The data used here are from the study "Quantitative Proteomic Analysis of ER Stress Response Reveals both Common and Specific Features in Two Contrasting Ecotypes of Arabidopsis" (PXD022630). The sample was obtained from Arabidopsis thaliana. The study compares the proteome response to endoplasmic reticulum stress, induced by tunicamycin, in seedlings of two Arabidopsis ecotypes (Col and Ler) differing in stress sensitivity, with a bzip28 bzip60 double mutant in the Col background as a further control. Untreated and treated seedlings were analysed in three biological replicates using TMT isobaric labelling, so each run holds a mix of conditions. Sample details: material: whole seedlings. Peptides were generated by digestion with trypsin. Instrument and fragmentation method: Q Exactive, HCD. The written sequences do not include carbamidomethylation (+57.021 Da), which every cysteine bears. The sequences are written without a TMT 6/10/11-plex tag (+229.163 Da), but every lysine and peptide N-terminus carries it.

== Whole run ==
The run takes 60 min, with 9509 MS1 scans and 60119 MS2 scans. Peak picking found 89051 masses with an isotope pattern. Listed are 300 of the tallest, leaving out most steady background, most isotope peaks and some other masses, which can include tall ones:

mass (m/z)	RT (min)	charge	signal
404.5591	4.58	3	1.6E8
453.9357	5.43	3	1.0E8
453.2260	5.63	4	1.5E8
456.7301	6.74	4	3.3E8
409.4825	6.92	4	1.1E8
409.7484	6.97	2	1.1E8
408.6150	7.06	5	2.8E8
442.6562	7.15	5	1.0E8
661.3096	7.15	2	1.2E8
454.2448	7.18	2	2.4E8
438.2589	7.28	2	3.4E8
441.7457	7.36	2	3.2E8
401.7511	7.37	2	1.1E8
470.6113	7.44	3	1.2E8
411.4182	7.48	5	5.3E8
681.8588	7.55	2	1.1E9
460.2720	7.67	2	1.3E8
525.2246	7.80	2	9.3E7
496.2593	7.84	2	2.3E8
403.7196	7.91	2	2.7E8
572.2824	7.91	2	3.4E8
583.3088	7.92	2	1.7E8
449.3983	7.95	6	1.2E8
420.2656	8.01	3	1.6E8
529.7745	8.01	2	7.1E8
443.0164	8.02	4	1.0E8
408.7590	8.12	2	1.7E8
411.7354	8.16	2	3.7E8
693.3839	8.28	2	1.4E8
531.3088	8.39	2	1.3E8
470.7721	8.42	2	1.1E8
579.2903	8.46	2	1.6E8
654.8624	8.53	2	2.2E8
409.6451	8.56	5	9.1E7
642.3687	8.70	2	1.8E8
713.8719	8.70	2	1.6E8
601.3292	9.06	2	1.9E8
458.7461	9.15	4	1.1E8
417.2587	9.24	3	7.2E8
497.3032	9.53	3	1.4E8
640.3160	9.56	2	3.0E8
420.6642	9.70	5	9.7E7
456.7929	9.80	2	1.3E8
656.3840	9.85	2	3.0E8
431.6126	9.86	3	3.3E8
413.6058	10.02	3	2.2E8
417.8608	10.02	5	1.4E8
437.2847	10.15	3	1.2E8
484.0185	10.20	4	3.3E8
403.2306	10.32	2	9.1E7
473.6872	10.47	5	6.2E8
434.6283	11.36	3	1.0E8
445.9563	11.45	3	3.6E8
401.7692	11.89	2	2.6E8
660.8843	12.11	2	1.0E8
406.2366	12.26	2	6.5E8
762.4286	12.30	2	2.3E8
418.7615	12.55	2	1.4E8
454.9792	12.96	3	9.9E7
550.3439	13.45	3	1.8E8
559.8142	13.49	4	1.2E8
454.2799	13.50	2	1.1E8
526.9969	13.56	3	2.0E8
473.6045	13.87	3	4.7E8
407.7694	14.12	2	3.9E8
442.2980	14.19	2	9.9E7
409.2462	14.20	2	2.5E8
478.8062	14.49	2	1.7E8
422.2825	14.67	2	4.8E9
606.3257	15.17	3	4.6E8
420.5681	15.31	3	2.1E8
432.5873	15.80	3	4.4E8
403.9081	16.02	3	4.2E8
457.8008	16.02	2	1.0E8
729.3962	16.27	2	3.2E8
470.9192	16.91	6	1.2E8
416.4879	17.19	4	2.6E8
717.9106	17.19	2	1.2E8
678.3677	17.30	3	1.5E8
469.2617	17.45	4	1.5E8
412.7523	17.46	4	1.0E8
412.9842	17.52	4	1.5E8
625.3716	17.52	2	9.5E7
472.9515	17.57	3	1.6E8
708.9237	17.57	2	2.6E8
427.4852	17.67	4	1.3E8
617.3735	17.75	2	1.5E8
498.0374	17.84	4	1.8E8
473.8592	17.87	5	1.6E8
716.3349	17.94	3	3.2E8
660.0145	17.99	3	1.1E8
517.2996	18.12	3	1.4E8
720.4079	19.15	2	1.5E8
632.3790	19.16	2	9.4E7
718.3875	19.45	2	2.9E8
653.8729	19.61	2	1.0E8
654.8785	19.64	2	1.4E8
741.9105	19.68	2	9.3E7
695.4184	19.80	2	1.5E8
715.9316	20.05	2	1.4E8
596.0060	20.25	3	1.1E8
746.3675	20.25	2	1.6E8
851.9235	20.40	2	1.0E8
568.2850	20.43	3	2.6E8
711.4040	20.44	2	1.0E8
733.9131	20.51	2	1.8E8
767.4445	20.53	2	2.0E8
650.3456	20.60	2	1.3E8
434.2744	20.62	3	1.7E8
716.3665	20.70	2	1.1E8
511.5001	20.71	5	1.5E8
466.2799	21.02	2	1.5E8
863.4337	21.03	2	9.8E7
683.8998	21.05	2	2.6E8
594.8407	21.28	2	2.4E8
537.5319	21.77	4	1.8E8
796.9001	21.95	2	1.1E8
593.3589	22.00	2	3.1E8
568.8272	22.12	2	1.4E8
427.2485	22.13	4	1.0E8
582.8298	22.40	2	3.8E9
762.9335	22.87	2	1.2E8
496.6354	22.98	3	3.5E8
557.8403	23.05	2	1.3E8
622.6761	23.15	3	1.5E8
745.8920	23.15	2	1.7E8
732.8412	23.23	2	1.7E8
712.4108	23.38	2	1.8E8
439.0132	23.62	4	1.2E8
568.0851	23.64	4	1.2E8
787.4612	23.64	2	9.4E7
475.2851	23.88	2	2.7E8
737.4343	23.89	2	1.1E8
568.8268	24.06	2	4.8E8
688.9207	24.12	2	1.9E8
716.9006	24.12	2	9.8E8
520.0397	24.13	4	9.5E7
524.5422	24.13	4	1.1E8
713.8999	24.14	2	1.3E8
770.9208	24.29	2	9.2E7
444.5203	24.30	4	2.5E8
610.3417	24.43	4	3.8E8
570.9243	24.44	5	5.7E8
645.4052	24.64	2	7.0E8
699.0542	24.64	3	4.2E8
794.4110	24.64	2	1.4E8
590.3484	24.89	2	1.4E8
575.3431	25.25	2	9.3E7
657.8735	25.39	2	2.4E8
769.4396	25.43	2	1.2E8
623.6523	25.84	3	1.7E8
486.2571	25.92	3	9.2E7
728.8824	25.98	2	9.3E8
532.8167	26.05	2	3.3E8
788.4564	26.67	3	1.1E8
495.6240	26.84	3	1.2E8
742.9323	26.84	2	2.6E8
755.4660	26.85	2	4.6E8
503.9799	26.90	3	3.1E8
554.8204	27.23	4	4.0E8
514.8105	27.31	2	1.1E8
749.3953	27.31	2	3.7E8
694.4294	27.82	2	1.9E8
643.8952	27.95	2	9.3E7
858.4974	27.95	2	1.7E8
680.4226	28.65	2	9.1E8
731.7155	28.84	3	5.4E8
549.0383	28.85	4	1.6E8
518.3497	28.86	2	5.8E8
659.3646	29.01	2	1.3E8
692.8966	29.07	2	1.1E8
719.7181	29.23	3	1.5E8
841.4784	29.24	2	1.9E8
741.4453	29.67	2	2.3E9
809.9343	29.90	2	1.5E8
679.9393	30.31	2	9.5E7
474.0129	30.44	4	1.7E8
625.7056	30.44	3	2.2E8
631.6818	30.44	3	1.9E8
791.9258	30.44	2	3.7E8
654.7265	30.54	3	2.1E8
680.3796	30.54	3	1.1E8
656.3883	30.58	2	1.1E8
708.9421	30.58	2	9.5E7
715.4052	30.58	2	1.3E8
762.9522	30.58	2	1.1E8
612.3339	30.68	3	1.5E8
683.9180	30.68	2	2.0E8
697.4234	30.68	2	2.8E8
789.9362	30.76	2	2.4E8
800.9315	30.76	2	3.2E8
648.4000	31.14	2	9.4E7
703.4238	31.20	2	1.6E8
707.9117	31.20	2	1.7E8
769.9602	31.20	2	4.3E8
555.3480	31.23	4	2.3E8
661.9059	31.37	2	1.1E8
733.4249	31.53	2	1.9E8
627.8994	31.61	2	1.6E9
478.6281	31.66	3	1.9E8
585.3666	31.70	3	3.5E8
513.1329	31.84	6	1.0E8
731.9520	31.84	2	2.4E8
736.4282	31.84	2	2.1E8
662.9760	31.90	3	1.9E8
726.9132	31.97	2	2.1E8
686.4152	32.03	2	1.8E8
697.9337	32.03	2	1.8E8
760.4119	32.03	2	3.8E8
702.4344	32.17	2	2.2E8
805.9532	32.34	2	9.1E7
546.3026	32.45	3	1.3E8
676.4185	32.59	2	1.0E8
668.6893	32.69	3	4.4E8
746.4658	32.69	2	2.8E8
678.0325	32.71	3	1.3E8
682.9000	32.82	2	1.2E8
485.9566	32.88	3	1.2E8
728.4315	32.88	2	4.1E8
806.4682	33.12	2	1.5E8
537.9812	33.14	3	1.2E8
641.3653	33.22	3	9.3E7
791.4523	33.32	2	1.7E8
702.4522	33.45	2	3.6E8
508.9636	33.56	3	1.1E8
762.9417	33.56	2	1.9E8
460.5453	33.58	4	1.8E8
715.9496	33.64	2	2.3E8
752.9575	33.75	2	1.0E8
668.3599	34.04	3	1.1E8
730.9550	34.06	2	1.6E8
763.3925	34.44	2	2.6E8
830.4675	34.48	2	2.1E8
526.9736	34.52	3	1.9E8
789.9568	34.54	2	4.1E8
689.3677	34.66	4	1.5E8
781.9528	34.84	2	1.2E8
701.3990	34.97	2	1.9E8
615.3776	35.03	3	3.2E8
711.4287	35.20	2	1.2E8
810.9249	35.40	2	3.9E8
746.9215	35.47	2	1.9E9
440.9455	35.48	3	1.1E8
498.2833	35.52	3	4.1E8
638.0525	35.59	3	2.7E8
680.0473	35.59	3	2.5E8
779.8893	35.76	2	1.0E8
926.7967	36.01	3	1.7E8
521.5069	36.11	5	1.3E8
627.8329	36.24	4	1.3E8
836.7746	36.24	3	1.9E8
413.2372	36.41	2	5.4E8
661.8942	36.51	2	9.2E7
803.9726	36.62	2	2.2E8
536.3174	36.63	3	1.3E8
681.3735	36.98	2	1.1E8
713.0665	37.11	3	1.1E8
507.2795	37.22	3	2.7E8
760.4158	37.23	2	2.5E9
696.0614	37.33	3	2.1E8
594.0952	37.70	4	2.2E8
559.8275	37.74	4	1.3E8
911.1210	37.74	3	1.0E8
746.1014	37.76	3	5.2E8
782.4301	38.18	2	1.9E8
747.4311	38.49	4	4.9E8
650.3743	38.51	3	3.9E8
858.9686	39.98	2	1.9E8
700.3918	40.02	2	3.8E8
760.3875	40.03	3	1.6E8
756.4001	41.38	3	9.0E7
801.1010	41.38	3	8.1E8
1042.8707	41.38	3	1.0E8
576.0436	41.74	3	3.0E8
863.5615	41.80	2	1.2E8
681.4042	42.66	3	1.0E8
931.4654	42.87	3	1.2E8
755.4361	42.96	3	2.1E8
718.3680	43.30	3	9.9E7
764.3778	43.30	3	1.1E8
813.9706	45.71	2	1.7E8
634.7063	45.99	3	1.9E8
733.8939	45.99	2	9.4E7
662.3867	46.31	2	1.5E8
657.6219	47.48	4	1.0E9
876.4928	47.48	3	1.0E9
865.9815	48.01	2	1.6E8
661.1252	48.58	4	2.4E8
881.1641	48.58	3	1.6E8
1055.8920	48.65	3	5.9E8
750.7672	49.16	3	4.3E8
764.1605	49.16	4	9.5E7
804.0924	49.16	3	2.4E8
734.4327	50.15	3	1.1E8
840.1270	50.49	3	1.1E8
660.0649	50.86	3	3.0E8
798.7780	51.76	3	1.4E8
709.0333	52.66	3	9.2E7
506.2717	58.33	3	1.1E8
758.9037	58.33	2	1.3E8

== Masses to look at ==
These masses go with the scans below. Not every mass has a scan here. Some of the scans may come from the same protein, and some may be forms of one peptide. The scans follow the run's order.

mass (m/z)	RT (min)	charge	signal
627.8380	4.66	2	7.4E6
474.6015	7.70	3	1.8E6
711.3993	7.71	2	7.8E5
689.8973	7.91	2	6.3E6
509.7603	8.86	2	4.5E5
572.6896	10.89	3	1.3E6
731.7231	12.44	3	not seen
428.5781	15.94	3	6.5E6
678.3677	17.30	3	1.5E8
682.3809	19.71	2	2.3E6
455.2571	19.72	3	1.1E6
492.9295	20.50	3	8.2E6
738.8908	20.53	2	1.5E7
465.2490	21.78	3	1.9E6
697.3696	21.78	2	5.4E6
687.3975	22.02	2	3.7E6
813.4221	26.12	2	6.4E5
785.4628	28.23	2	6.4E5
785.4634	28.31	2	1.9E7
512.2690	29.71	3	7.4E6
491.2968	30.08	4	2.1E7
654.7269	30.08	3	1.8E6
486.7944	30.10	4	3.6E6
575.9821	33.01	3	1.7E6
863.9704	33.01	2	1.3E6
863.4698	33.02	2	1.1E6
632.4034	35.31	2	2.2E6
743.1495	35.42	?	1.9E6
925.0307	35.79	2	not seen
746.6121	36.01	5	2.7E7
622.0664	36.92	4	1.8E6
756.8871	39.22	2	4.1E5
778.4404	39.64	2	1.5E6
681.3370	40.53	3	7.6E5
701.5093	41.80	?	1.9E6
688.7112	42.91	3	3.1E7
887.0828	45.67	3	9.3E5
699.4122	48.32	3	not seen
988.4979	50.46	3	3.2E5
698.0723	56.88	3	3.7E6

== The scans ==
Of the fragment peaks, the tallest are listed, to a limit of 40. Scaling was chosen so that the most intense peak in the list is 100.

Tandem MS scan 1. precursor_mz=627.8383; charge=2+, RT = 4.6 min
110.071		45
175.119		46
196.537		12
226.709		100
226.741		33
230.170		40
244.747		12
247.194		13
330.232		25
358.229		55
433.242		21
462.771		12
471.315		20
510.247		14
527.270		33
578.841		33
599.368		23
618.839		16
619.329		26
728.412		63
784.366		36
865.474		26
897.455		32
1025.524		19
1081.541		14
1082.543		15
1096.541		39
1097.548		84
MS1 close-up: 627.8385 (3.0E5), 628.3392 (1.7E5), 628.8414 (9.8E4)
Assigned peaks:
y1 +R	175.119
y4 +HSQ	527.270
y7 +GAE	784.366
y8 +L	897.455
b1 +Q	358.229
b2 +L	471.315
b4 +GA	599.368
b5 +E	728.412
b6 +H	865.474
b6++	433.242
y4-NH3	510.247
a1	330.232
prec-H2O++	618.839
prec-NH3++	619.329
imm. H	110.071
tag ion	230.170
Peptide call: QLGAEHSQR (near certain)
Protein: Pyruvate dehydrogenase E1 component subunit beta-2, chloroplastic (PDH-E1 BETA, Q9C6Z3) (or a close relative)

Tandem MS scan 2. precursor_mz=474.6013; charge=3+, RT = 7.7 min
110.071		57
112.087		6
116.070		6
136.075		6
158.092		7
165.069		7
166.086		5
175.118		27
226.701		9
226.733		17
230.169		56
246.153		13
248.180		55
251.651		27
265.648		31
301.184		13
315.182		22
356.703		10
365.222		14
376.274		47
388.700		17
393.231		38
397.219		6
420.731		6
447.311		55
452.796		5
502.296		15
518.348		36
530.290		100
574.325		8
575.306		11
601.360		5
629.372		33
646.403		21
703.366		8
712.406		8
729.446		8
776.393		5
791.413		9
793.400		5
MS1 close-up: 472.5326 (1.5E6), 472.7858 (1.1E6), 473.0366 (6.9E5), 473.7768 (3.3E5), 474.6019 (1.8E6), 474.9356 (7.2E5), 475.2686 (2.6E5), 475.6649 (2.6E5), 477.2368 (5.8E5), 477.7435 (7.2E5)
Assigned peaks:
y1 +K	376.274
y2 +A	447.311
y3 +A	518.348
y4 +Q	646.403
b1 +Y	393.231
b2 +H	530.290
b2++	265.648
b3++ +V	315.182
b4 +M[Oxidation]	776.393
b4++	388.700
y5-CH4SO	729.446
a2	502.296
a3	601.360
imm. H	110.071
imm. Y	136.075
tag ion	230.169
Peptide call: YHVM[Oxidation]QAAK (near certain)
Protein: Pyruvate dehydrogenase E1 component subunit beta-2, chloroplastic (PDH-E1 BETA, Q9C6Z3) (or a close relative)

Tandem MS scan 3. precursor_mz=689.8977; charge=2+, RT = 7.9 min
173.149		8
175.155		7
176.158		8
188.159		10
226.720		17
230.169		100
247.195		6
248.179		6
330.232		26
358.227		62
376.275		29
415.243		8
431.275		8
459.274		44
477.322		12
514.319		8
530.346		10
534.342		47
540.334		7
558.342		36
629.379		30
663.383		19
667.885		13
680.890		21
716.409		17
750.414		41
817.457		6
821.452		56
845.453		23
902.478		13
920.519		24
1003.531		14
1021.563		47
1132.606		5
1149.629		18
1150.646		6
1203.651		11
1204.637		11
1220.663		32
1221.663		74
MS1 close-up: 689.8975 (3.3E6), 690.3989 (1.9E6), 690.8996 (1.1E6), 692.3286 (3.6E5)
Assigned peaks:
y1 +K	376.275
y2 +T	477.322
y3 +G	534.342
y4 +E	663.383
y5 +S	750.414
y6 +A	821.452
y7 +V	920.519
y8 +T	1021.563
b1 +Q	358.227
b2 +T	459.274
b3 +V	558.342
b4 +A	629.379
b5 +S	716.409
b6 +E	845.453
b7 +G	902.478
b3-H2O	540.334
a1	330.232
a2	431.275
a3	530.346
a6	817.457
prec-H2O++	680.890
tag ion	230.169
Peptide call: QTVASEGTK (near certain)
Protein: Mitochondrial carnitine/acylcarnitine carrier-like protein (BOU, Q93XM7)

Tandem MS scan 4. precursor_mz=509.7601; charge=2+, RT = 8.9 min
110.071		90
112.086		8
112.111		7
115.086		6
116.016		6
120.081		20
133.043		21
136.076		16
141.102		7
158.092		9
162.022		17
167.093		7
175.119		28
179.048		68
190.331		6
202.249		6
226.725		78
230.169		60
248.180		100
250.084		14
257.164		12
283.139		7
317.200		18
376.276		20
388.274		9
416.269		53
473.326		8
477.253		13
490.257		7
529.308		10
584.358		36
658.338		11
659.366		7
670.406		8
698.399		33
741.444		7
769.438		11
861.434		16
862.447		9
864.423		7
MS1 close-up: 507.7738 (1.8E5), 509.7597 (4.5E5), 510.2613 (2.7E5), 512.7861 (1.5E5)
Assigned peaks:
y1 +C	179.048
y2 +A	250.084
b1 +S	317.200
b2 +V	416.269
b4 +PA	584.358
b5 +N	698.399
b6 +A	769.438
a2	388.274
a5	670.406
a6	741.444
PAN internal	283.139
imm. C(cam)	133.043
tag ion	230.169
Peptide call: SVPANAAC (near certain)
Protein: Mitochondrial carnitine/acylcarnitine carrier-like protein (BOU, Q93XM7)

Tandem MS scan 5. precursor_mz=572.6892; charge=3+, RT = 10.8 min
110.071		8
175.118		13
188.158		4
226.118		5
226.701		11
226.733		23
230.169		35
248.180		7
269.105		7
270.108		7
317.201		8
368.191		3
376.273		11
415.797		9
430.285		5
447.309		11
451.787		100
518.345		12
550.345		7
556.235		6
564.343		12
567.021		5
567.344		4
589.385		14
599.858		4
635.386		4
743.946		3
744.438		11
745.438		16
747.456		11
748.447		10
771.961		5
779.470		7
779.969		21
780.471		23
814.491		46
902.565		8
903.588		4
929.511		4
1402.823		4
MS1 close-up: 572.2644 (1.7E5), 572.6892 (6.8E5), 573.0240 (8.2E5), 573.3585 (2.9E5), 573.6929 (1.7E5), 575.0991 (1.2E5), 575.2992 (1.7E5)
Assigned peaks:
y1 +K	376.273
y2 +A	447.309
y3 +A	518.345
y4 +A	589.385
y6 +PQ	814.491
y7 +D	929.511
b1 +S	317.201
b2 +I	430.285
b4 +KD	902.565
b4++	451.787
b6++ +PQ	564.343
b7++ +A	599.858
b8++ +A	635.386
prec-NH3+++	567.021
PQ internal	226.118
PQAA internal	368.191
tag ion	230.169
Peptide call: SIKDPQAAAK (near certain)
Protein: Probable protein phosphatase 2C 20 (PPC3-1.2, Q9SIU8)

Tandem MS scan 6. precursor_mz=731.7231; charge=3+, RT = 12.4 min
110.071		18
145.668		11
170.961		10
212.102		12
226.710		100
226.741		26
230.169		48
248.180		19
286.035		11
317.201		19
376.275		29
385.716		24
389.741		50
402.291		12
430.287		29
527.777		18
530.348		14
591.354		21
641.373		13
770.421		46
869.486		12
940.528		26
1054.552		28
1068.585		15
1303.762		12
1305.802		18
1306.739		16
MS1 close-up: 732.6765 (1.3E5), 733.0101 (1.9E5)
Assigned peaks:
y1 +K	376.275
y3 +TN	591.354
y7	1054.552
y7++	527.777
b1 +S	317.201
b2 +I	430.287
b4 +PN	641.373
b5 +E	770.421
b6 +V	869.486
b7 +A	940.528
b8 +Q	1068.585
a2	402.291
PN internal	212.102
imm. H	110.071
tag ion	230.169
Peptide call: SIPNEVAQAPDNHTNK (near certain)
Protein: hypothetical protein (AT9943_LOCUS19614, A0A7G2FC42)

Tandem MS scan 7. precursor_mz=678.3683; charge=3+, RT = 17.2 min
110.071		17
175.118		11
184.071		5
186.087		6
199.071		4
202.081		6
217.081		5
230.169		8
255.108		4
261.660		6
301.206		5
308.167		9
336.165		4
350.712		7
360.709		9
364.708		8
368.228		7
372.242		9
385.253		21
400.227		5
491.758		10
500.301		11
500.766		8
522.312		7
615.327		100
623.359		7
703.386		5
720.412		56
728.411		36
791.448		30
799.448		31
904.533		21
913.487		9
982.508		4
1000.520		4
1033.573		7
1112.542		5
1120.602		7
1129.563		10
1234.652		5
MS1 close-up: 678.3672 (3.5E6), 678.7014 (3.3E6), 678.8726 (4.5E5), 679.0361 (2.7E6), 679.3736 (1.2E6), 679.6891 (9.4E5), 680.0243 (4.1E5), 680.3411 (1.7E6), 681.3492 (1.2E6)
Assigned peaks:
y1 +R	175.118
y3 +PI	385.253
y4 +H	522.312
y4++	261.660
y5 +T	623.359
y6 +P	720.412
y6++	360.709
y7 +A	791.448
y8 +L	904.533
y9 +E	1033.573
y10 +S	1120.602
y11 +N	1234.652
b1 +A	301.206
b2 +A	372.242
b3 +Q	500.301
b4 +D	615.327
b5 +I	728.411
b6 +A	799.448
b7 +N	913.487
b8 +S	1000.520
b9 +E	1129.563
y3-NH3	368.228
y6-NH3	703.386
b8-H2O	982.508
b9-NH3	1112.542
NS-H2O internal	184.071
AN internal	186.087
SE-H2O internal	199.071
NS internal	202.081
SE internal	217.081
PTH internal	336.165
imm. H	110.071
tag ion	230.169
Peptide call: AAQDIANSELAPTHPIR (near certain)
Protein: 14-3-3-like protein GF14 chi (GRF1, P42643)

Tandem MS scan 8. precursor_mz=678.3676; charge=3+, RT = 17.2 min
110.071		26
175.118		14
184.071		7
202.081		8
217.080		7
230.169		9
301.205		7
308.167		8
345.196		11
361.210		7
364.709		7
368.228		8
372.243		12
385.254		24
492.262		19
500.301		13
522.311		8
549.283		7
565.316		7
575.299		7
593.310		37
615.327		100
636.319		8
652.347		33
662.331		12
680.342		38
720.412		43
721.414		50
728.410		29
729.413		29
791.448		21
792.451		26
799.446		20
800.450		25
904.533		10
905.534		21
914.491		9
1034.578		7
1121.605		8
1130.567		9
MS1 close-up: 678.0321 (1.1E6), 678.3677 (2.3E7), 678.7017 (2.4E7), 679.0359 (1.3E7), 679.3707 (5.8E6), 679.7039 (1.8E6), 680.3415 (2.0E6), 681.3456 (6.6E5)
Same precursor as scan 7 and at about the same time. The peaks in common include scan 7's b5, b6, y1, y3, y4, y6, y7 and y8.
Assigned peaks:
y1 +R	175.118
y3 +PI	385.254
y4 +H	522.311
y6 +PT	720.412
y7 +A	791.448
y8 +L	904.533
b1 +A	301.205
b2 +A	372.243
b3 +Q	500.301
b4 +D	615.327
b5 +I	728.410
b6 +A	799.446
y3-NH3	368.228
NS-H2O internal	184.071
NS internal	202.081
SE internal	217.080
imm. H	110.071
tag ion	230.169
Peptide call: AAQDIANSELAPTHPIR (near certain)
Protein: 14-3-3-like protein GF14 chi (GRF1, P42643)

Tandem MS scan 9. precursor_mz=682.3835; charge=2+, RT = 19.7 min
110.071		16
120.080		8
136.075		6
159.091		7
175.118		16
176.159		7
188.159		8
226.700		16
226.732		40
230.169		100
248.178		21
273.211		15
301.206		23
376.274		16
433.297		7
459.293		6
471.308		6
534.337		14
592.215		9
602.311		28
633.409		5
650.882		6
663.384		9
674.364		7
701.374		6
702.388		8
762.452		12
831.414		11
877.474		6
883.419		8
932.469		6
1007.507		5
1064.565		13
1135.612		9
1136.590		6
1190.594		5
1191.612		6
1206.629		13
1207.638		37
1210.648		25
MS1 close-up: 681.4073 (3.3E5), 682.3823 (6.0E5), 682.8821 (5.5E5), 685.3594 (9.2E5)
Assigned peaks:
y1 +K	376.274
y2 +G	433.297
y3 +T	534.337
y4 +E	663.384
y5 +V	762.452
y6 +D	877.474
b1 +A	301.206
b3 +WD	602.311
b4 +V	701.374
a1	273.211
a2	459.293
imm. W	159.091
tag ion	230.169
Peptide call: AWDVETGK (near certain)
Protein: At2g43770 (At2g43770, O22826)

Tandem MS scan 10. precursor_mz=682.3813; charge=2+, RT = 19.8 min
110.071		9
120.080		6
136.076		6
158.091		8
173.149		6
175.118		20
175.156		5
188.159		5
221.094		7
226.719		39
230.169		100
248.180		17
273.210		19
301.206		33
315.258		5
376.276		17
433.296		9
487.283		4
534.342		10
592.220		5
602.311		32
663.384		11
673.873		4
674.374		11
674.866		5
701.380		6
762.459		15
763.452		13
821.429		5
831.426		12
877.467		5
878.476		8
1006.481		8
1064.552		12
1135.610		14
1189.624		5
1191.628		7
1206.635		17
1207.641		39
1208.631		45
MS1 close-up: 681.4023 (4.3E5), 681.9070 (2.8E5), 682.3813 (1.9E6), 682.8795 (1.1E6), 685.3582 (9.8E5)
The same precursor as scan 9 and at about the same time. The peaks in common include that scan's b1, b3, b4, y1, y2, y3, y4 and y5.
Assigned peaks:
y1 +K	376.276
y2 +G	433.296
y3 +T	534.342
y4 +E	663.384
y5 +V	762.459
b1 +A	301.206
b2 +W	487.283
b3 +D	602.311
b4 +V	701.380
a1	273.210
prec-NH3++	673.873
tag ion	230.169
y5 isotope	763.452
Peptide call: AWDVETGK (near certain)
Protein: At2g43770 (At2g43770, O22826)

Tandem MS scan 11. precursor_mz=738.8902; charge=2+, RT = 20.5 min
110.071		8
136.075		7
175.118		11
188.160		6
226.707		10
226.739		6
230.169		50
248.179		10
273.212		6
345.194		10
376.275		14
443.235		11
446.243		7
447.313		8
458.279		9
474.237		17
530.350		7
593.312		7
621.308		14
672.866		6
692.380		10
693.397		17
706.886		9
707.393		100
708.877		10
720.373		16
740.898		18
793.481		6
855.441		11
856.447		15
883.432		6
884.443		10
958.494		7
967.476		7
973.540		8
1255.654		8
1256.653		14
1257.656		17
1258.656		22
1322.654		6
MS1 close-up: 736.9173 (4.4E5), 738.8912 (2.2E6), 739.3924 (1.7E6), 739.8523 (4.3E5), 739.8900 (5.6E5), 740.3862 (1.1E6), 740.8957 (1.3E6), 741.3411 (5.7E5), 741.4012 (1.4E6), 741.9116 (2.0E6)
Assigned peaks:
y1 +K	376.275
y2 +A	447.313
b1 +D	345.194
b2 +E	474.237
b3 +F	621.308
b4 +V	720.373
b5 +Y	883.432
y3-CH4SO	530.350
a2	446.243
a3	593.312
a4	692.380
a5	855.441
prec-CH4SO++	706.886
imm. Y	136.075
tag ion	230.169
Peptide call: DEFVYM[Oxidation]AK (near certain)
Protein: 14-3-3-like protein GF14 chi (GRF1, P42643)

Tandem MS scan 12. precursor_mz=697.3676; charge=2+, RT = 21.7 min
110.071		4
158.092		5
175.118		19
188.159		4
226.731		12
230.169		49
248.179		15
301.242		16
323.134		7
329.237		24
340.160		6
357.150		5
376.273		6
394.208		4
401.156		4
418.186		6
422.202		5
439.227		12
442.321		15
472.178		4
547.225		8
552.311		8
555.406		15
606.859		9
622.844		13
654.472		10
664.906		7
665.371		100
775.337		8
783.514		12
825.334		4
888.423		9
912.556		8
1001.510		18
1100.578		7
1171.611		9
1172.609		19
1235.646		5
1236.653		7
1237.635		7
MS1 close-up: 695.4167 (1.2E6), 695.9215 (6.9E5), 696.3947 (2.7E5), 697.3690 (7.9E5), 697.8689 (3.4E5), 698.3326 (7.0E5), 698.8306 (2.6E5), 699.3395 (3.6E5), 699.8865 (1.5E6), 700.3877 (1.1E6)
Assigned peaks:
y1 +R	175.118
b1 +V	329.237
b2 +L	442.321
b3 +I	555.406
b4 +V	654.472
b5 +E	783.514
b6 +E	912.556
y1-NH3	158.092
y3-CH4SO	418.186
y4-CH4SO	547.225
y6-CH4SO	775.337
y7-CH4SO	888.423
y8-CH4SO	1001.510
a1	301.242
prec-CH4SO++	665.371
tag ion	230.169
Peptide call: VLIVEECM[Oxidation]R (near certain)
Protein: Pyruvate dehydrogenase E1 component subunit beta-2, chloroplastic (PDH-E1 BETA, Q9C6Z3) (or a close relative)

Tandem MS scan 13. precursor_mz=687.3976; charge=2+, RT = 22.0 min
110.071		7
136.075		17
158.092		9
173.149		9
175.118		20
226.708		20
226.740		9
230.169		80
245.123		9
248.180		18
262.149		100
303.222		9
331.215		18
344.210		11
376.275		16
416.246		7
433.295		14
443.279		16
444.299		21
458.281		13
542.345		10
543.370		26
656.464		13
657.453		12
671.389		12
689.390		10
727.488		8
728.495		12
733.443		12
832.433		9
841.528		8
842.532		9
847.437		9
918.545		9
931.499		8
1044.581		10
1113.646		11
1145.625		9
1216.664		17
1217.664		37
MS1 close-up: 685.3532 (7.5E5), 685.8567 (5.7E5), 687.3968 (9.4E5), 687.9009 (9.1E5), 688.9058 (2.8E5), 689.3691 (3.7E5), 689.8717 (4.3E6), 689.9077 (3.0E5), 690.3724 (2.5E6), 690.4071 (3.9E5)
Assigned peaks:
y1 +R	175.118
y2 +S	262.149
b1 +T	331.215
b2 +L	444.299
b3 +V	543.370
b5 +IA	727.488
b6 +N	841.528
y1-NH3	158.092
y2-NH3	245.123
a1	303.222
tag ion	230.169
Peptide call: TLVIANVGDSR (near certain)
Protein: Probable protein phosphatase 2C 20 (PPC3-1.2, Q9SIU8)

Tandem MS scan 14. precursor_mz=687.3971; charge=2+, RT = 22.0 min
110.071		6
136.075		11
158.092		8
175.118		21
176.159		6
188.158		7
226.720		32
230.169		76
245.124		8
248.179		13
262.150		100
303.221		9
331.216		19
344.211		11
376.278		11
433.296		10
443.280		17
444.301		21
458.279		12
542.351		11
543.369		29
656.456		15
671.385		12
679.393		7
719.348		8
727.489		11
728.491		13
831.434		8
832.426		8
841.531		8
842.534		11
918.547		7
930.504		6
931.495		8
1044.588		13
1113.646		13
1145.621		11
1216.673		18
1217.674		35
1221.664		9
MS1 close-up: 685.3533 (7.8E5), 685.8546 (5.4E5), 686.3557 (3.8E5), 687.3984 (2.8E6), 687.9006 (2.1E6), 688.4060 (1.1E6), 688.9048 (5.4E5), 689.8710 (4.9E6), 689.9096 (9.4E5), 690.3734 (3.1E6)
The same precursor as scan 13 and at about the same time. Shared peaks include scan 13's b1, b2, b3, b5, b6, y1 and y2.
Assigned peaks:
y1 +R	175.118
y2 +S	262.150
y8	831.434
y9 +V	930.504
b1 +T	331.216
b2 +L	444.301
b3 +V	543.369
b4 +I	656.456
b5 +A	727.489
b6 +N	841.531
y1-NH3	158.092
y2-NH3	245.124
a1	303.221
tag ion	230.169
y8 isotope	832.426
Peptide call: TLVIANVGDSR (near certain)
Protein: Probable protein phosphatase 2C 20 (PPC3-1.2, Q9SIU8)

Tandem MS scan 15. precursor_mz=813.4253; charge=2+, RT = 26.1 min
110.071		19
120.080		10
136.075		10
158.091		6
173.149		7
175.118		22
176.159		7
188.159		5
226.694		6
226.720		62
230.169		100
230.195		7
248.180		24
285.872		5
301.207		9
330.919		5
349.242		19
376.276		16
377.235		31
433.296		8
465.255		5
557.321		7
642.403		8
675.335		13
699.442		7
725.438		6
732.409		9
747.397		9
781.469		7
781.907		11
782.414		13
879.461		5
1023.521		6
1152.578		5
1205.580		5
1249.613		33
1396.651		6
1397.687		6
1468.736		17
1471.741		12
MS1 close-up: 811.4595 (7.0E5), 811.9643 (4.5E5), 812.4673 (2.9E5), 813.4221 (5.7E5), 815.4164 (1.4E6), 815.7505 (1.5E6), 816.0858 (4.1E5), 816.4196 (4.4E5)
Assigned peaks:
y1 +R	175.118
y6	732.409
y7 +F	879.461
y10 +SGE	1152.578
y11 +P	1249.613
b1 +F	377.235
b5	747.397
y1-NH3	158.091
a1	349.242
imm. F	120.080
tag ion	230.169
Peptide call: FPSGEFQTNITR (very likely)
Protein: Protein ENHANCER OF LHP1 1 (EOL1, F4JF14)

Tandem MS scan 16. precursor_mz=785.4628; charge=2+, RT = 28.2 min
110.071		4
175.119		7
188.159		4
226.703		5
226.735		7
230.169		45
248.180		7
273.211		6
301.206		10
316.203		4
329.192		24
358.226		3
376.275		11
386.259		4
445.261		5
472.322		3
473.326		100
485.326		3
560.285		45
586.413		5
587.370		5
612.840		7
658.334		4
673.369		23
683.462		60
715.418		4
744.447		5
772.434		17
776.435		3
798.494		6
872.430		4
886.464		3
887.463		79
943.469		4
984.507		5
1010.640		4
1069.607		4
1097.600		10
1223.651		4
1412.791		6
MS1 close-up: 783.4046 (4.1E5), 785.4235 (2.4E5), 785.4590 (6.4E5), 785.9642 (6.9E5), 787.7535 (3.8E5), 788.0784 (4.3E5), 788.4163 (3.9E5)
Assigned peaks:
y1 +K	376.275
y2 +P	473.326
y3 +L	586.413
y4 +P	683.462
y5 +D	798.494
y7 +LV	1010.640
b1 +A	301.206
b2 +G	358.226
b3 +S	445.261
b4 +D	560.285
b5 +L	673.369
b6 +V	772.434
b7 +D	887.463
b8 +P	984.507
b9 +L	1097.600
a1	273.211
a6	744.447
a9	1069.607
tag ion	230.169
Peptide call: AGSDLVDPLPK (near certain)
Protein: Asparagine synthetase [glutamine-hydrolyzing] 2 (ASN2, Q9LV77)

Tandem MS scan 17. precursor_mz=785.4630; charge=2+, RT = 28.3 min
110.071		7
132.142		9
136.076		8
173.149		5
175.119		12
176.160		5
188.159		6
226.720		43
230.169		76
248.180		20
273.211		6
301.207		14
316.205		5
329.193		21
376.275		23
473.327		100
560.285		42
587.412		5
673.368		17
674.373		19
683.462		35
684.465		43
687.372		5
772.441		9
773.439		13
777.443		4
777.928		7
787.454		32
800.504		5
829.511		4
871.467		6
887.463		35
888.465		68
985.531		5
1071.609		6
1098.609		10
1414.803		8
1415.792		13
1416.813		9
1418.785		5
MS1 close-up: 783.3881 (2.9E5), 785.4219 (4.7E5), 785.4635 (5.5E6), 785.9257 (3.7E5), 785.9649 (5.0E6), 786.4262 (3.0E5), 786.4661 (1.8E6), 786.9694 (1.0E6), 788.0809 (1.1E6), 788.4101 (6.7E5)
The same precursor as scan 16 and at about the same time. Shared peaks include scan 16's b1, b4, b5, b6, b7, y1, y2 and y4.
Assigned peaks:
y1 +K	376.275
y2 +P	473.327
y4 +PL	683.462
b1 +A	301.207
b4 +GSD	560.285
b5 +L	673.368
b6 +V	772.441
b7 +D	887.463
a1	273.211
tag ion	230.169
Peptide call: AGSDLVDPLPK (near certain)
Protein: Asparagine synthetase [glutamine-hydrolyzing] 2 (ASN2, Q9LV77)

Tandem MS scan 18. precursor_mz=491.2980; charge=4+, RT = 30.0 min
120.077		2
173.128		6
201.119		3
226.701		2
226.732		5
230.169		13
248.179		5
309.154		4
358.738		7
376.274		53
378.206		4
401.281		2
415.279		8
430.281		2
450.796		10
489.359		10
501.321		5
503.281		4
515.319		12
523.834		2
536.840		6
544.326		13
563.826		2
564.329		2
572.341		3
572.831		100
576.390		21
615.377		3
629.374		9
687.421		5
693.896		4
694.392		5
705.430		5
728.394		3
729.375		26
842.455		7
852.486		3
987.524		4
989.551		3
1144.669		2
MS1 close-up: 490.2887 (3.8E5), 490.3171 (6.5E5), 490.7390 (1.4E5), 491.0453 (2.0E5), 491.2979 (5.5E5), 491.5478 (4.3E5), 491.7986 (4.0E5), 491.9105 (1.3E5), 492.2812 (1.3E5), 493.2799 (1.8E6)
Assigned peaks:
y1 +K	376.274
y2 +L	489.359
y3 +S	576.390
y4 +E	705.430
b2++ +KE	358.738
b3++ +L	415.279
b4++ +A	450.796
b5++ +E	515.319
b6++ +D	572.831
b7++ +I	629.374
b8++ +E	693.896
y4-H2O	687.421
b6-H2O++	563.826
SL-CO internal	173.128
SL internal	201.119
tag ion	230.169
b6-H2O++ isotope	564.329
b8++ isotope	694.392
Peptide call: KELAEDIESLK (near certain)
Protein: Protein CURVATURE THYLAKOID 1A, chloroplastic (CURT1A, O04616)

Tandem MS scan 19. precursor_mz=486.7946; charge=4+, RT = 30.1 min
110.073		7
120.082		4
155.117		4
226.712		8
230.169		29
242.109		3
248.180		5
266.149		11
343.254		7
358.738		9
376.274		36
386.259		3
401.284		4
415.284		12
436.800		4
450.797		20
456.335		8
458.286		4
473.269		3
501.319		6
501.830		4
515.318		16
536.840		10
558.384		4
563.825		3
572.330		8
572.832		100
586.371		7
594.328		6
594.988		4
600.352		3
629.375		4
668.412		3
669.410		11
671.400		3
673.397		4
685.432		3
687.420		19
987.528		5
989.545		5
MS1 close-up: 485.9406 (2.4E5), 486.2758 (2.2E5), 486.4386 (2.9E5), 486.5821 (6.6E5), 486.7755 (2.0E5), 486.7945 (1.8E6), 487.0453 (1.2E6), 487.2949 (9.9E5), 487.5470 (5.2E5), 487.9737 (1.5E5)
Relative to scan 18, the neutral mass is about 18.01 Da lighter. Recurring here: that scan's b2++, b3++, b4++, b5++, b6++, b7++ and y1. Moved by the same mass: that scan's y3 to 558.384, y4 to 687.420.
Assigned peaks:
y1 +K	376.274
y3 +S[Dehydrated]L	558.384
y4 +E	687.420
b2++ +KE	358.738
b3++ +L	415.284
b4++ +A	450.797
b5++ +E	515.318
b6++ +D	572.832
b7++ +I	629.375
y4-H2O	669.410
b6-H2O++	563.825
tag ion	230.169
Peptide call: KELAEDIES[Dehydrated]LK (likely) or KELAEDIE[Dehydrated]SLK (long shot)
The site of the modification is ambiguous.
Protein: Protein CURVATURE THYLAKOID 1A, chloroplastic (CURT1A, O04616)

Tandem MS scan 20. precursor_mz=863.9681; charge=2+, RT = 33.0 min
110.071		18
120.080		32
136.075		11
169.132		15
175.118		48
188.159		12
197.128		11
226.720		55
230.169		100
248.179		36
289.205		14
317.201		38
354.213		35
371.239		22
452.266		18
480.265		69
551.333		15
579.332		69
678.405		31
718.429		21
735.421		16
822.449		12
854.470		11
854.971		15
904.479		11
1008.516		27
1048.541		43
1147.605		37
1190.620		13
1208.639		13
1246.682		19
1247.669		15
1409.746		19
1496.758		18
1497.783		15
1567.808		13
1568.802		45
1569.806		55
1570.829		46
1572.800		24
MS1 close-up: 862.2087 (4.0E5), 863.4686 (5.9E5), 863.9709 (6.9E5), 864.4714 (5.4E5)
Assigned peaks:
y1 +R	175.118
y3 +PV	371.239
y6 +LSF	718.429
y8 +GE	904.479
y10 +GS	1048.541
y11 +V	1147.605
y12 +V	1246.682
y13 +Y	1409.746
b1 +S	317.201
b2 +Y	480.265
b3 +V	579.332
b4 +V	678.405
b5 +G	735.421
b6 +S	822.449
b8 +GE	1008.516
b10 +LS	1208.639
y3-NH3	354.213
b10-H2O	1190.620
a1	289.205
a2	452.266
a3	551.333
prec-H2O++	854.470
PV-CO internal	169.132
PV internal	197.128
imm. F	120.080
imm. Y	136.075
tag ion	230.169
prec-H2O++ isotope	854.971
y12 isotope	1247.669
Peptide call: SYVVGSGELSFPVR at M+1 (near certain)
Protein: Outer envelope protein 80, chloroplastic (OEP80, Q9C5J8)

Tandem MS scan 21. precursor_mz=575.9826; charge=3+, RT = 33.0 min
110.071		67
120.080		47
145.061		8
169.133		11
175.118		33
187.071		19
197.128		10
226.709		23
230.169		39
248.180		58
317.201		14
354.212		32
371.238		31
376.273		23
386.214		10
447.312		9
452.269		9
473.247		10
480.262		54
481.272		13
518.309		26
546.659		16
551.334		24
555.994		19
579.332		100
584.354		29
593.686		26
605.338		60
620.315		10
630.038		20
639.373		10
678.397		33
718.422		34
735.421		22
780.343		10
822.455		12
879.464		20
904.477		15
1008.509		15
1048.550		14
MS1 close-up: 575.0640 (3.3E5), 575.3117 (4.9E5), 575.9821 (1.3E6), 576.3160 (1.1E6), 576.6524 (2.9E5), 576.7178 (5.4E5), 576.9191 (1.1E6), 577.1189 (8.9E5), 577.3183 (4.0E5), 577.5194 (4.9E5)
Assigned peaks:
y1 +R	175.118
y3 +PV	371.238
y4 +F	518.309
y5 +S	605.338
y6 +L	718.422
y8 +GE	904.477
y10 +GS	1048.550
b1 +S	317.201
b2 +Y	480.262
b3 +V	579.332
b4 +V	678.397
b5 +G	735.421
b6 +S	822.455
b7 +G	879.464
b8 +E	1008.509
y3-NH3	354.212
a2	452.269
a3	551.334
GS internal	145.061
PV-CO internal	169.133
GE internal	187.071
PV internal	197.128
imm. F	120.080
tag ion	230.169
b2 isotope	481.272
Peptide call: SYVVGSGELSFPVR (near certain)
Protein: Outer envelope protein 80, chloroplastic (OEP80, Q9C5J8)

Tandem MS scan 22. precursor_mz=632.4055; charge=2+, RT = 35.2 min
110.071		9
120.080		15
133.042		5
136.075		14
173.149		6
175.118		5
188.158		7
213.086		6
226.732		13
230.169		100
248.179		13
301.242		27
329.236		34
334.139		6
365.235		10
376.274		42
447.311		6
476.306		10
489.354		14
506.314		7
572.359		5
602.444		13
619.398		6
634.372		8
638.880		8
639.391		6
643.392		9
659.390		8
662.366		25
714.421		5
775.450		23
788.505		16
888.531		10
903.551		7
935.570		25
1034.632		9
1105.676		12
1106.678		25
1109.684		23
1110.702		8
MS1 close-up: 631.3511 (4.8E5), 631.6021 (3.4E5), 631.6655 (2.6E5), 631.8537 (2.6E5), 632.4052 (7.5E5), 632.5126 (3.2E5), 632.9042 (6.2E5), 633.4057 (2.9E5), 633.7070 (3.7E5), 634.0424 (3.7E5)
Assigned peaks:
y1 +K	376.274
y2 +I	489.354
y3 +L	602.444
y5 +GE	788.505
y6 +F	935.570
b1 +V	329.236
b2 +F	476.306
b4 +GE	662.366
b5 +L	775.450
b6 +I	888.531
a1	301.242
a4	634.372
FGE internal	334.139
imm. F	120.080
tag ion	230.169
Peptide call: VFGELIK (likely) or VFGEILK (long shot)
The sequence fits with Ile and with Leu.
Protein: Pentatricopeptide repeat-containing protein At1g10270 (GRP23, Q9SY69) (or a close relative)

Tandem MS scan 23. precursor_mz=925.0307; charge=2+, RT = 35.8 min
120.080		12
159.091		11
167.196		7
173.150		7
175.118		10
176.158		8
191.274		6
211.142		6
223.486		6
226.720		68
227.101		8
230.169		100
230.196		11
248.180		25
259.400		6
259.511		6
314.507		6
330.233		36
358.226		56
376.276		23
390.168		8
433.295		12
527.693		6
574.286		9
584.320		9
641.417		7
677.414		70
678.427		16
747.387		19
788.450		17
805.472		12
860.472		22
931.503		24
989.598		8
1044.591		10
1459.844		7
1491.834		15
Assigned peaks:
y1 +K	376.276
y2 +G	433.295
y4 +PF	677.414
y5 +Q	805.472
y7 +AI	989.598
y11	1491.834
b1 +Q	358.226
b3 +PE	584.320
b4 +Y	747.387
b5 +L	860.472
b6 +A	931.503
b7 +I	1044.591
y5-NH3	788.450
a1	330.233
PE internal	227.101
PEY internal	390.168
PEYLA internal	574.286
imm. F	120.080
tag ion	230.169
y4 isotope	678.427
Peptide call: QPEYLAIQPFGK (near certain)
Protein: Glutathione S-transferase F10 (GSTF10, P42761)

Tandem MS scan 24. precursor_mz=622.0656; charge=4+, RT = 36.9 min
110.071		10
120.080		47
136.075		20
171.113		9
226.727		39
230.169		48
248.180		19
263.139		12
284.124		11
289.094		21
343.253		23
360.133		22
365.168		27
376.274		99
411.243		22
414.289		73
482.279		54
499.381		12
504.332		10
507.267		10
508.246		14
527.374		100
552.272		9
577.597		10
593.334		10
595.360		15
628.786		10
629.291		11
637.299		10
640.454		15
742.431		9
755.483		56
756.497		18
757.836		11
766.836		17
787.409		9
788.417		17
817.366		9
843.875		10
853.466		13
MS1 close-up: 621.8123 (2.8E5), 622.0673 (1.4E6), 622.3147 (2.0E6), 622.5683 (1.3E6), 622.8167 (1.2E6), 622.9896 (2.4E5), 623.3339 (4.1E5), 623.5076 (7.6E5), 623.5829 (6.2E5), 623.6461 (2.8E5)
Assigned peaks:
y1 +K	376.274
y8++	637.299
y11++ +SGD	766.836
y12++ +T	817.366
b1 +L	343.253
b2 +A	414.289
b3 +I	527.374
b4 +I	640.454
b5 +D	755.483
y8-NH3++	628.786
y11-H2O++	757.836
a3	499.381
imm. Y	136.075
tag ion	230.169
y8-NH3++ isotope	629.291
b5 isotope	756.497
Peptide call: LAIIDPTSGDQPLYNEDK with a calcium ion in place of two protons (+37.947 Da); the site is not settled (very likely)
Protein: Asparagine synthetase [glutamine-hydrolyzing] 2 (ASN2, Q9LV77)

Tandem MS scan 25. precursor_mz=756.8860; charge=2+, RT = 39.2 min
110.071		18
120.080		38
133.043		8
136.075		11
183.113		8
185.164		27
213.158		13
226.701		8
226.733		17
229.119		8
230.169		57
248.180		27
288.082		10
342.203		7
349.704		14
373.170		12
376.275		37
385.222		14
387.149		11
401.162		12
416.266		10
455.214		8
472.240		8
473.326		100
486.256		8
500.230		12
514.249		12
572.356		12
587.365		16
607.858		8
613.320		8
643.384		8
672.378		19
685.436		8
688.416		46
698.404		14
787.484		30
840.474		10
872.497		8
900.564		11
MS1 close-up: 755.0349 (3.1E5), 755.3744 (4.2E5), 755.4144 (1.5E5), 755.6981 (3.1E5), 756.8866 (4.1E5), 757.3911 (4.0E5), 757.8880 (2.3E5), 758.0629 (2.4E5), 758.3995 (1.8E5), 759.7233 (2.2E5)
Assigned peaks:
b2 +SV	416.266
b5 +PAN	698.404
b7 +AA	840.474
imm. F	120.080
imm. C(cam)	133.043
imm. Y	136.075
tag ion	230.169
Peptide call: SVPANAACFLAY (likely)
Protein: Mitochondrial carnitine/acylcarnitine carrier-like protein (BOU, Q93XM7), if the peptide is right

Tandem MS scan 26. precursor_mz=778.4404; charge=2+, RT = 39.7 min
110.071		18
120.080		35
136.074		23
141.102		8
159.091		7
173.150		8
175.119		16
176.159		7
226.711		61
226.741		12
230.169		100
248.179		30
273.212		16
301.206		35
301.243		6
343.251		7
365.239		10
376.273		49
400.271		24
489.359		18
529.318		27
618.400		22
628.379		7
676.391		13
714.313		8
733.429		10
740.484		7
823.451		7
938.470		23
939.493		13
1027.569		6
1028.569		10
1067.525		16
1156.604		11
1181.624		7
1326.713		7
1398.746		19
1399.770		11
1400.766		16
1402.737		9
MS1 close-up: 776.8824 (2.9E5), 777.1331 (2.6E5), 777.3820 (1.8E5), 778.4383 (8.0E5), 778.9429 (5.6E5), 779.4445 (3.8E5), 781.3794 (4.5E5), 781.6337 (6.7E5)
Assigned peaks:
y1 +K	376.273
y2 +L	489.359
y3 +E	618.400
y4 +D	733.429
y6 +FF	1027.569
y7 +E	1156.604
b1 +A	301.206
b2 +V	400.271
b3 +E	529.318
b4 +F	676.391
b5 +F	823.451
b6 +D	938.470
b7 +E	1067.525
a1	273.212
imm. F	120.080
tag ion	230.169
Peptide call: AVEFFDELK (near certain)
Protein: Pentatricopeptide repeat-containing protein At1g10270 (GRP23, Q9SY69)

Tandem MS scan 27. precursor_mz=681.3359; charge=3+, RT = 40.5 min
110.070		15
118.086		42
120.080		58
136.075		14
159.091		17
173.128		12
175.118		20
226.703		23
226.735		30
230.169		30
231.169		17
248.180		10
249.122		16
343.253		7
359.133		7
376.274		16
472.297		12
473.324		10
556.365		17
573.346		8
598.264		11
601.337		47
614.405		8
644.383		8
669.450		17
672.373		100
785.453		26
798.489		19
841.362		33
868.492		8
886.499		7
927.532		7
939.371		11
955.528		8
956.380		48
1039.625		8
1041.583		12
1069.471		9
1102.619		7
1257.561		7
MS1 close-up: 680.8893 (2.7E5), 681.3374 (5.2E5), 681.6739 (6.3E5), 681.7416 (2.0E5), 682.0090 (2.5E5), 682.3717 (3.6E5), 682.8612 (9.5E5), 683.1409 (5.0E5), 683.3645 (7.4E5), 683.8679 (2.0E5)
Assigned peaks:
y1 +R	175.118
y4 +YME	598.264
y6 +GW	841.362
y7 +N[Deamidated]	956.380
y8 +I	1069.471
y10 +TS	1257.561
b1 +L	343.253
b2 +E	472.297
b3 +E	601.337
b4 +A	672.373
b5 +I	785.453
b6 +T	886.499
y7-NH3	939.371
b6-H2O	868.492
b7-H2O	955.528
a3	573.346
a4	644.383
N[Deamidated]GW internal	359.133
imm. Y	136.075
imm. W	159.091
tag ion	230.169
Peptide call: LEEAITSIN[Deamidated]GWYMER (near certain)
Protein: Outer envelope protein 80, chloroplastic (OEP80, Q9C5J8)

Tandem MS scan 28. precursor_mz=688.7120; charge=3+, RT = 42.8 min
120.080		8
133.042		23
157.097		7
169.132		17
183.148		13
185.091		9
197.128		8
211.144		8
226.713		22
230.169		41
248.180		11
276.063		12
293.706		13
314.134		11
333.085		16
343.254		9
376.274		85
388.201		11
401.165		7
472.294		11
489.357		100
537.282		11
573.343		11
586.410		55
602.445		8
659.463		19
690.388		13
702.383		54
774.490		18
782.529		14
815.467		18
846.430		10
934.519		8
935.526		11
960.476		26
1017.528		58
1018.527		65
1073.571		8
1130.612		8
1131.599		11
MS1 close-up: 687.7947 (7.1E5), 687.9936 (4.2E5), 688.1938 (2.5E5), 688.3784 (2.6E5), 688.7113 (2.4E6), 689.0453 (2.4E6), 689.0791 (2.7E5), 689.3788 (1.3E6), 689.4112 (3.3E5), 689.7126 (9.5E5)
Assigned peaks:
y1 +K	376.274
y2 +L	489.357
y3 +I	602.445
y4 +G	659.463
y5 +D	774.490
y6 +C	934.519
b1 +I	343.254
b2 +E	472.294
b3 +T	573.343
b4 +E	702.383
b5 +L	815.467
b7 +SD	1017.528
b8 +I	1130.612
CD internal	276.063
CDG internal	333.085
imm. C(cam)	133.042
tag ion	230.169
b7 isotope	1018.527
b8 isotope	1131.599
Peptide call: IETELSDICDGILK (near certain)
Protein: 14-3-3-like protein GF14 chi (GRF1, P42643)

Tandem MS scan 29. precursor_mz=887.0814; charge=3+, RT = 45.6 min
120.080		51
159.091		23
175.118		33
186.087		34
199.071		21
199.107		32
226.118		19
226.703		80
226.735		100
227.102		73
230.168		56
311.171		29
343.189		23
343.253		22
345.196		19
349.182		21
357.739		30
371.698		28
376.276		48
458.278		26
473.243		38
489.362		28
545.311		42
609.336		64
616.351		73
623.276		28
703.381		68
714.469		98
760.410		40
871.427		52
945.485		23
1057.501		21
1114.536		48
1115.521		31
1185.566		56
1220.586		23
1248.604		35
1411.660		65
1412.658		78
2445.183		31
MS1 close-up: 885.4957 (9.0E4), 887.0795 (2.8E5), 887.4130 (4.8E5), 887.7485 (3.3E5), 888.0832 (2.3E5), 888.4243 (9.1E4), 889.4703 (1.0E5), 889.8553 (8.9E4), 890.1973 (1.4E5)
Assigned peaks:
y1 +R	175.118
y3 +SS	349.182
y5 +LF	609.336
y7 +FD	871.427
y8 +W	1057.501
y9 +G	1114.536
y10 +A	1185.566
y12 +PE	1411.660
b1 +D	345.196
b2 +L	458.278
b3 +S	545.311
b4 +A	616.351
b5 +S	703.381
b6 +G	760.410
b8 +QG	945.485
b11 +SSE	1248.604
a11	1220.586
GQ internal	186.087
EP-CO internal	199.107
EP internal	227.102
imm. F	120.080
imm. W	159.091
tag ion	230.168
y9 isotope	1115.521
y12 isotope	1412.658
Peptide call: DLSASGQGSSEPEAGWFDLFSSR (near certain)
Protein: Plastidic glucose transporter 4 (At5g16150, Q56ZZ7)

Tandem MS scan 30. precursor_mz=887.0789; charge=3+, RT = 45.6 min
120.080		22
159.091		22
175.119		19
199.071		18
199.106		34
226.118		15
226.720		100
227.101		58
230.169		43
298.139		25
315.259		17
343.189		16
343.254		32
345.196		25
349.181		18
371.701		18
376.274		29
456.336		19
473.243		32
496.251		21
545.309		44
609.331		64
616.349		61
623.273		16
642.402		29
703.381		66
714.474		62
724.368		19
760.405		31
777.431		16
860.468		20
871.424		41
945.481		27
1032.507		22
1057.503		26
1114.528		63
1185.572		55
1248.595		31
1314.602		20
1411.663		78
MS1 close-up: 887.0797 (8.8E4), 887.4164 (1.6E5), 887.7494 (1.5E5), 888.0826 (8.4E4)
Same precursor as scan 29 and at about the same time. The peaks in common include scan 29's y1, y3, y5, y7, y8, y9, y10 and y12.
Assigned peaks:
y1 +R	175.119
y3 +SS	349.181
y4 +F	496.251
y5 +L	609.331
y6 +D	724.368
y7 +F	871.424
y8 +W	1057.503
y9 +G	1114.528
y10 +A	1185.572
y11 +E	1314.602
y12 +P	1411.663
b1 +D	345.196
b3 +LS	545.309
b4 +A	616.349
b5 +S	703.381
b6 +G	760.405
b8 +QG	945.481
b9 +S	1032.507
b11 +SE	1248.595
EP-CO internal	199.106
EP internal	227.101
PEA internal	298.139
imm. F	120.080
imm. W	159.091
tag ion	230.169
Peptide call: DLSASGQGSSEPEAGWFDLFSSR (very likely)
Protein: Plastidic glucose transporter 4 (At5g16150, Q56ZZ7)

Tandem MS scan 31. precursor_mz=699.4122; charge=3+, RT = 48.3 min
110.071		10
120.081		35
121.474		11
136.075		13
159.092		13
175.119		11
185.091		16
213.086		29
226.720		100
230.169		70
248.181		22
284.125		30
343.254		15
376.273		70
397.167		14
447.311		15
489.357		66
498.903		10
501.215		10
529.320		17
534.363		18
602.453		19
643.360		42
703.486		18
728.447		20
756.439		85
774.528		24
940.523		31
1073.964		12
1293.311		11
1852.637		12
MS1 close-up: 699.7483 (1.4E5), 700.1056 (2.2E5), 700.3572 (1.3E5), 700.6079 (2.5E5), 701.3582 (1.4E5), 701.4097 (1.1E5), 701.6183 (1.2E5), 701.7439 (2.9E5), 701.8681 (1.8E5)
Assigned peaks:
y1 +K	376.273
y2 +L	489.357
y3 +L	602.453
y4 +T	703.486
y5 +A	774.528
b1 +I	343.254
b3 +AD	529.320
b4 +N	643.360
b5 +L	756.439
b7 +PS	940.523
a5	728.447
PS internal	185.091
PD internal	213.086
PDA internal	284.125
PSPD internal	397.167
tag ion	230.169
Peptide call: IADNLPSPDAVATLLK (near certain)
Protein: glucan endo-1,3-beta-D-glucosidase (C24_LOCUS12795, A0A5S9XCJ0)

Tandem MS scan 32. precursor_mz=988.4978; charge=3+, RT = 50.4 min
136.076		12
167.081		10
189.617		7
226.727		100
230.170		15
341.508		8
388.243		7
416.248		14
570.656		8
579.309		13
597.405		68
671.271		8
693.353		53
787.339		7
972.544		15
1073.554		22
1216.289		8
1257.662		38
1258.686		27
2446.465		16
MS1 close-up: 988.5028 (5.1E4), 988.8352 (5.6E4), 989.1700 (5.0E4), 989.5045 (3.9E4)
Assigned peaks:
y5	597.405
y8 +PYD	972.544
y11 +PST	1257.662
b1 +W	416.248
b2 +Y	579.309
b3 +N	693.353
PPWYNE internal	787.339
imm. Y	136.076
tag ion	230.170
y11 isotope	1258.686
Peptide call: WYNPPWYNEQVPSTPYDPLVLR (very likely)
Protein: Asparagine synthetase [glutamine-hydrolyzing] 2 (ASN2, Q9LV77)

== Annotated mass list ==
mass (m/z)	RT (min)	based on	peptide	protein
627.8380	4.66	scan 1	QLGAEHSQR	PDH-E1 BETA (or a close relative)
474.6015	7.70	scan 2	YHVM[Oxidation]QAAK	PDH-E1 BETA (or a close relative)
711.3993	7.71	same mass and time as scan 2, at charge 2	YHVM[Oxidation]QAAK	PDH-E1 BETA (or a close relative)
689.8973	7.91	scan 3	QTVASEGTK	BOU
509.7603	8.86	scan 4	SVPANAAC	BOU
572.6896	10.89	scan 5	SIKDPQAAAK	PPC3-1.2
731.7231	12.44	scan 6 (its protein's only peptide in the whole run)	SIPNEVAQAPDNHTNK	hypothetical protein (A0A7G2FC42) (rests on one peptide)
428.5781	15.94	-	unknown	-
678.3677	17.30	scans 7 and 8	AAQDIANSELAPTHPIR	GRF1
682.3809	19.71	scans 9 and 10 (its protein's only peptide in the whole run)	AWDVETGK	At2g43770 (O22826) (rests on one peptide)
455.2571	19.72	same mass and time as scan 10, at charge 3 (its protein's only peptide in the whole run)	AWDVETGK	At2g43770 (O22826) (rests on one peptide)
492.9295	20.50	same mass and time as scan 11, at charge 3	DEFVYM[Oxidation]AK	GRF1
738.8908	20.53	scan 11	DEFVYM[Oxidation]AK	GRF1
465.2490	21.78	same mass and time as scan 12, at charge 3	VLIVEECM[Oxidation]R	PDH-E1 BETA (or a close relative)
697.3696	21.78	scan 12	VLIVEECM[Oxidation]R	PDH-E1 BETA (or a close relative)
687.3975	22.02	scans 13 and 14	TLVIANVGDSR	PPC3-1.2
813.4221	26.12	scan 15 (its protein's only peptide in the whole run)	FPSGEFQTNITR	EOL1 (rests on one peptide)
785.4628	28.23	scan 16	AGSDLVDPLPK	ASN2
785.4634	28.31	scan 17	AGSDLVDPLPK	ASN2
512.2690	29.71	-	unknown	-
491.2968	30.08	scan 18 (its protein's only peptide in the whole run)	KELAEDIESLK	CURT1A (rests on one peptide)
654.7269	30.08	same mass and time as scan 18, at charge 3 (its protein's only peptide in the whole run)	KELAEDIESLK	CURT1A (rests on one peptide)
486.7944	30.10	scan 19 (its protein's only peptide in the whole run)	KELAEDIES[Dehydrated]LK (site uncertain)	CURT1A (rests on one peptide)
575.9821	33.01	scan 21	SYVVGSGELSFPVR	OEP80
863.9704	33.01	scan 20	SYVVGSGELSFPVR at M+1	OEP80
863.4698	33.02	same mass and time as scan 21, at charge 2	SYVVGSGELSFPVR	OEP80
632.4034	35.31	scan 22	VFGELIK (I or L uncertain)	GRP23 (or a close relative)
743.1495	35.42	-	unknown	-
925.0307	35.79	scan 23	QPEYLAIQPFGK	GSTF10
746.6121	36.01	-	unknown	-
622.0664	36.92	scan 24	LAIIDPTSGDQPLYNEDK plus a calcium ion in place of two protons (+37.947 Da), site not determined	ASN2
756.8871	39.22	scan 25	SVPANAACFLAY (uncertain)	BOU, if the peptide is right
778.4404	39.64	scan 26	AVEFFDELK	GRP23
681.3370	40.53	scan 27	LEEAITSIN[Deamidated]GWYMER	OEP80
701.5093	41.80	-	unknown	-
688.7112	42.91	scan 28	IETELSDICDGILK	GRF1
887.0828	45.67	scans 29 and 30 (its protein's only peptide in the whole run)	DLSASGQGSSEPEAGWFDLFSSR	At5g16150 (rests on one peptide)
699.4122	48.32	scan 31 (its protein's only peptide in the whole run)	IADNLPSPDAVATLLK	glucan endo-1,3-beta-D-glucosidase (A0A5S9XCJ0) (rests on one peptide)
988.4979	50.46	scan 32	WYNPPWYNEQVPSTPYDPLVLR	ASN2
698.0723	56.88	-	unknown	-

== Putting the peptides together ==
- Scans 1, 2 and 12: 3 peptides of Pyruvate dehydrogenase E1 component subunit beta-2, chloroplastic (PDH-E1 BETA, Q9C6Z3). These scans cover residues 206-214, 296-303 and 338-346 of its 406 residues. Each could also come from a close relative.
- Scans 3 and 4: 2 peptides of Mitochondrial carnitine/acylcarnitine carrier-like protein (BOU, Q93XM7). These scans cover residues 55-63 and 281-288 of its 300 residues. Scan 25 may belong here too.
- Scans 5, 13 and 14: 2 peptides of Probable protein phosphatase 2C 20 (PPC3-1.2, Q9SIU8). These scans cover residues 136-146 and 247-256 of its 290 residues.
- Scans 7, 8, 11 and 28: 3 peptides of 14-3-3-like protein GF14 chi (GRF1, P42643). These scans cover residues 11-18, 97-110 and 162-178 of its 267 residues.
- Scans 16, 17, 24 and 32: 3 peptides of Asparagine synthetase [glutamine-hydrolyzing] 2 (ASN2, Q9LV77). These scans cover residues 51-68, 190-211 and 565-575 of its 578 residues.
- Scans 20, 21 and 27: 2 peptides of Outer envelope protein 80, chloroplastic (OEP80, Q9C5J8). These scans cover residues 276-290 and 646-659 of its 732 residues.
- Scans 22 and 26: 2 peptides of Pentatricopeptide repeat-containing protein At1g10270 (GRP23, Q9SY69). These scans cover residues 306-314 and 512-518 of its 913 residues. 1 of the peptides could also come from a close relative.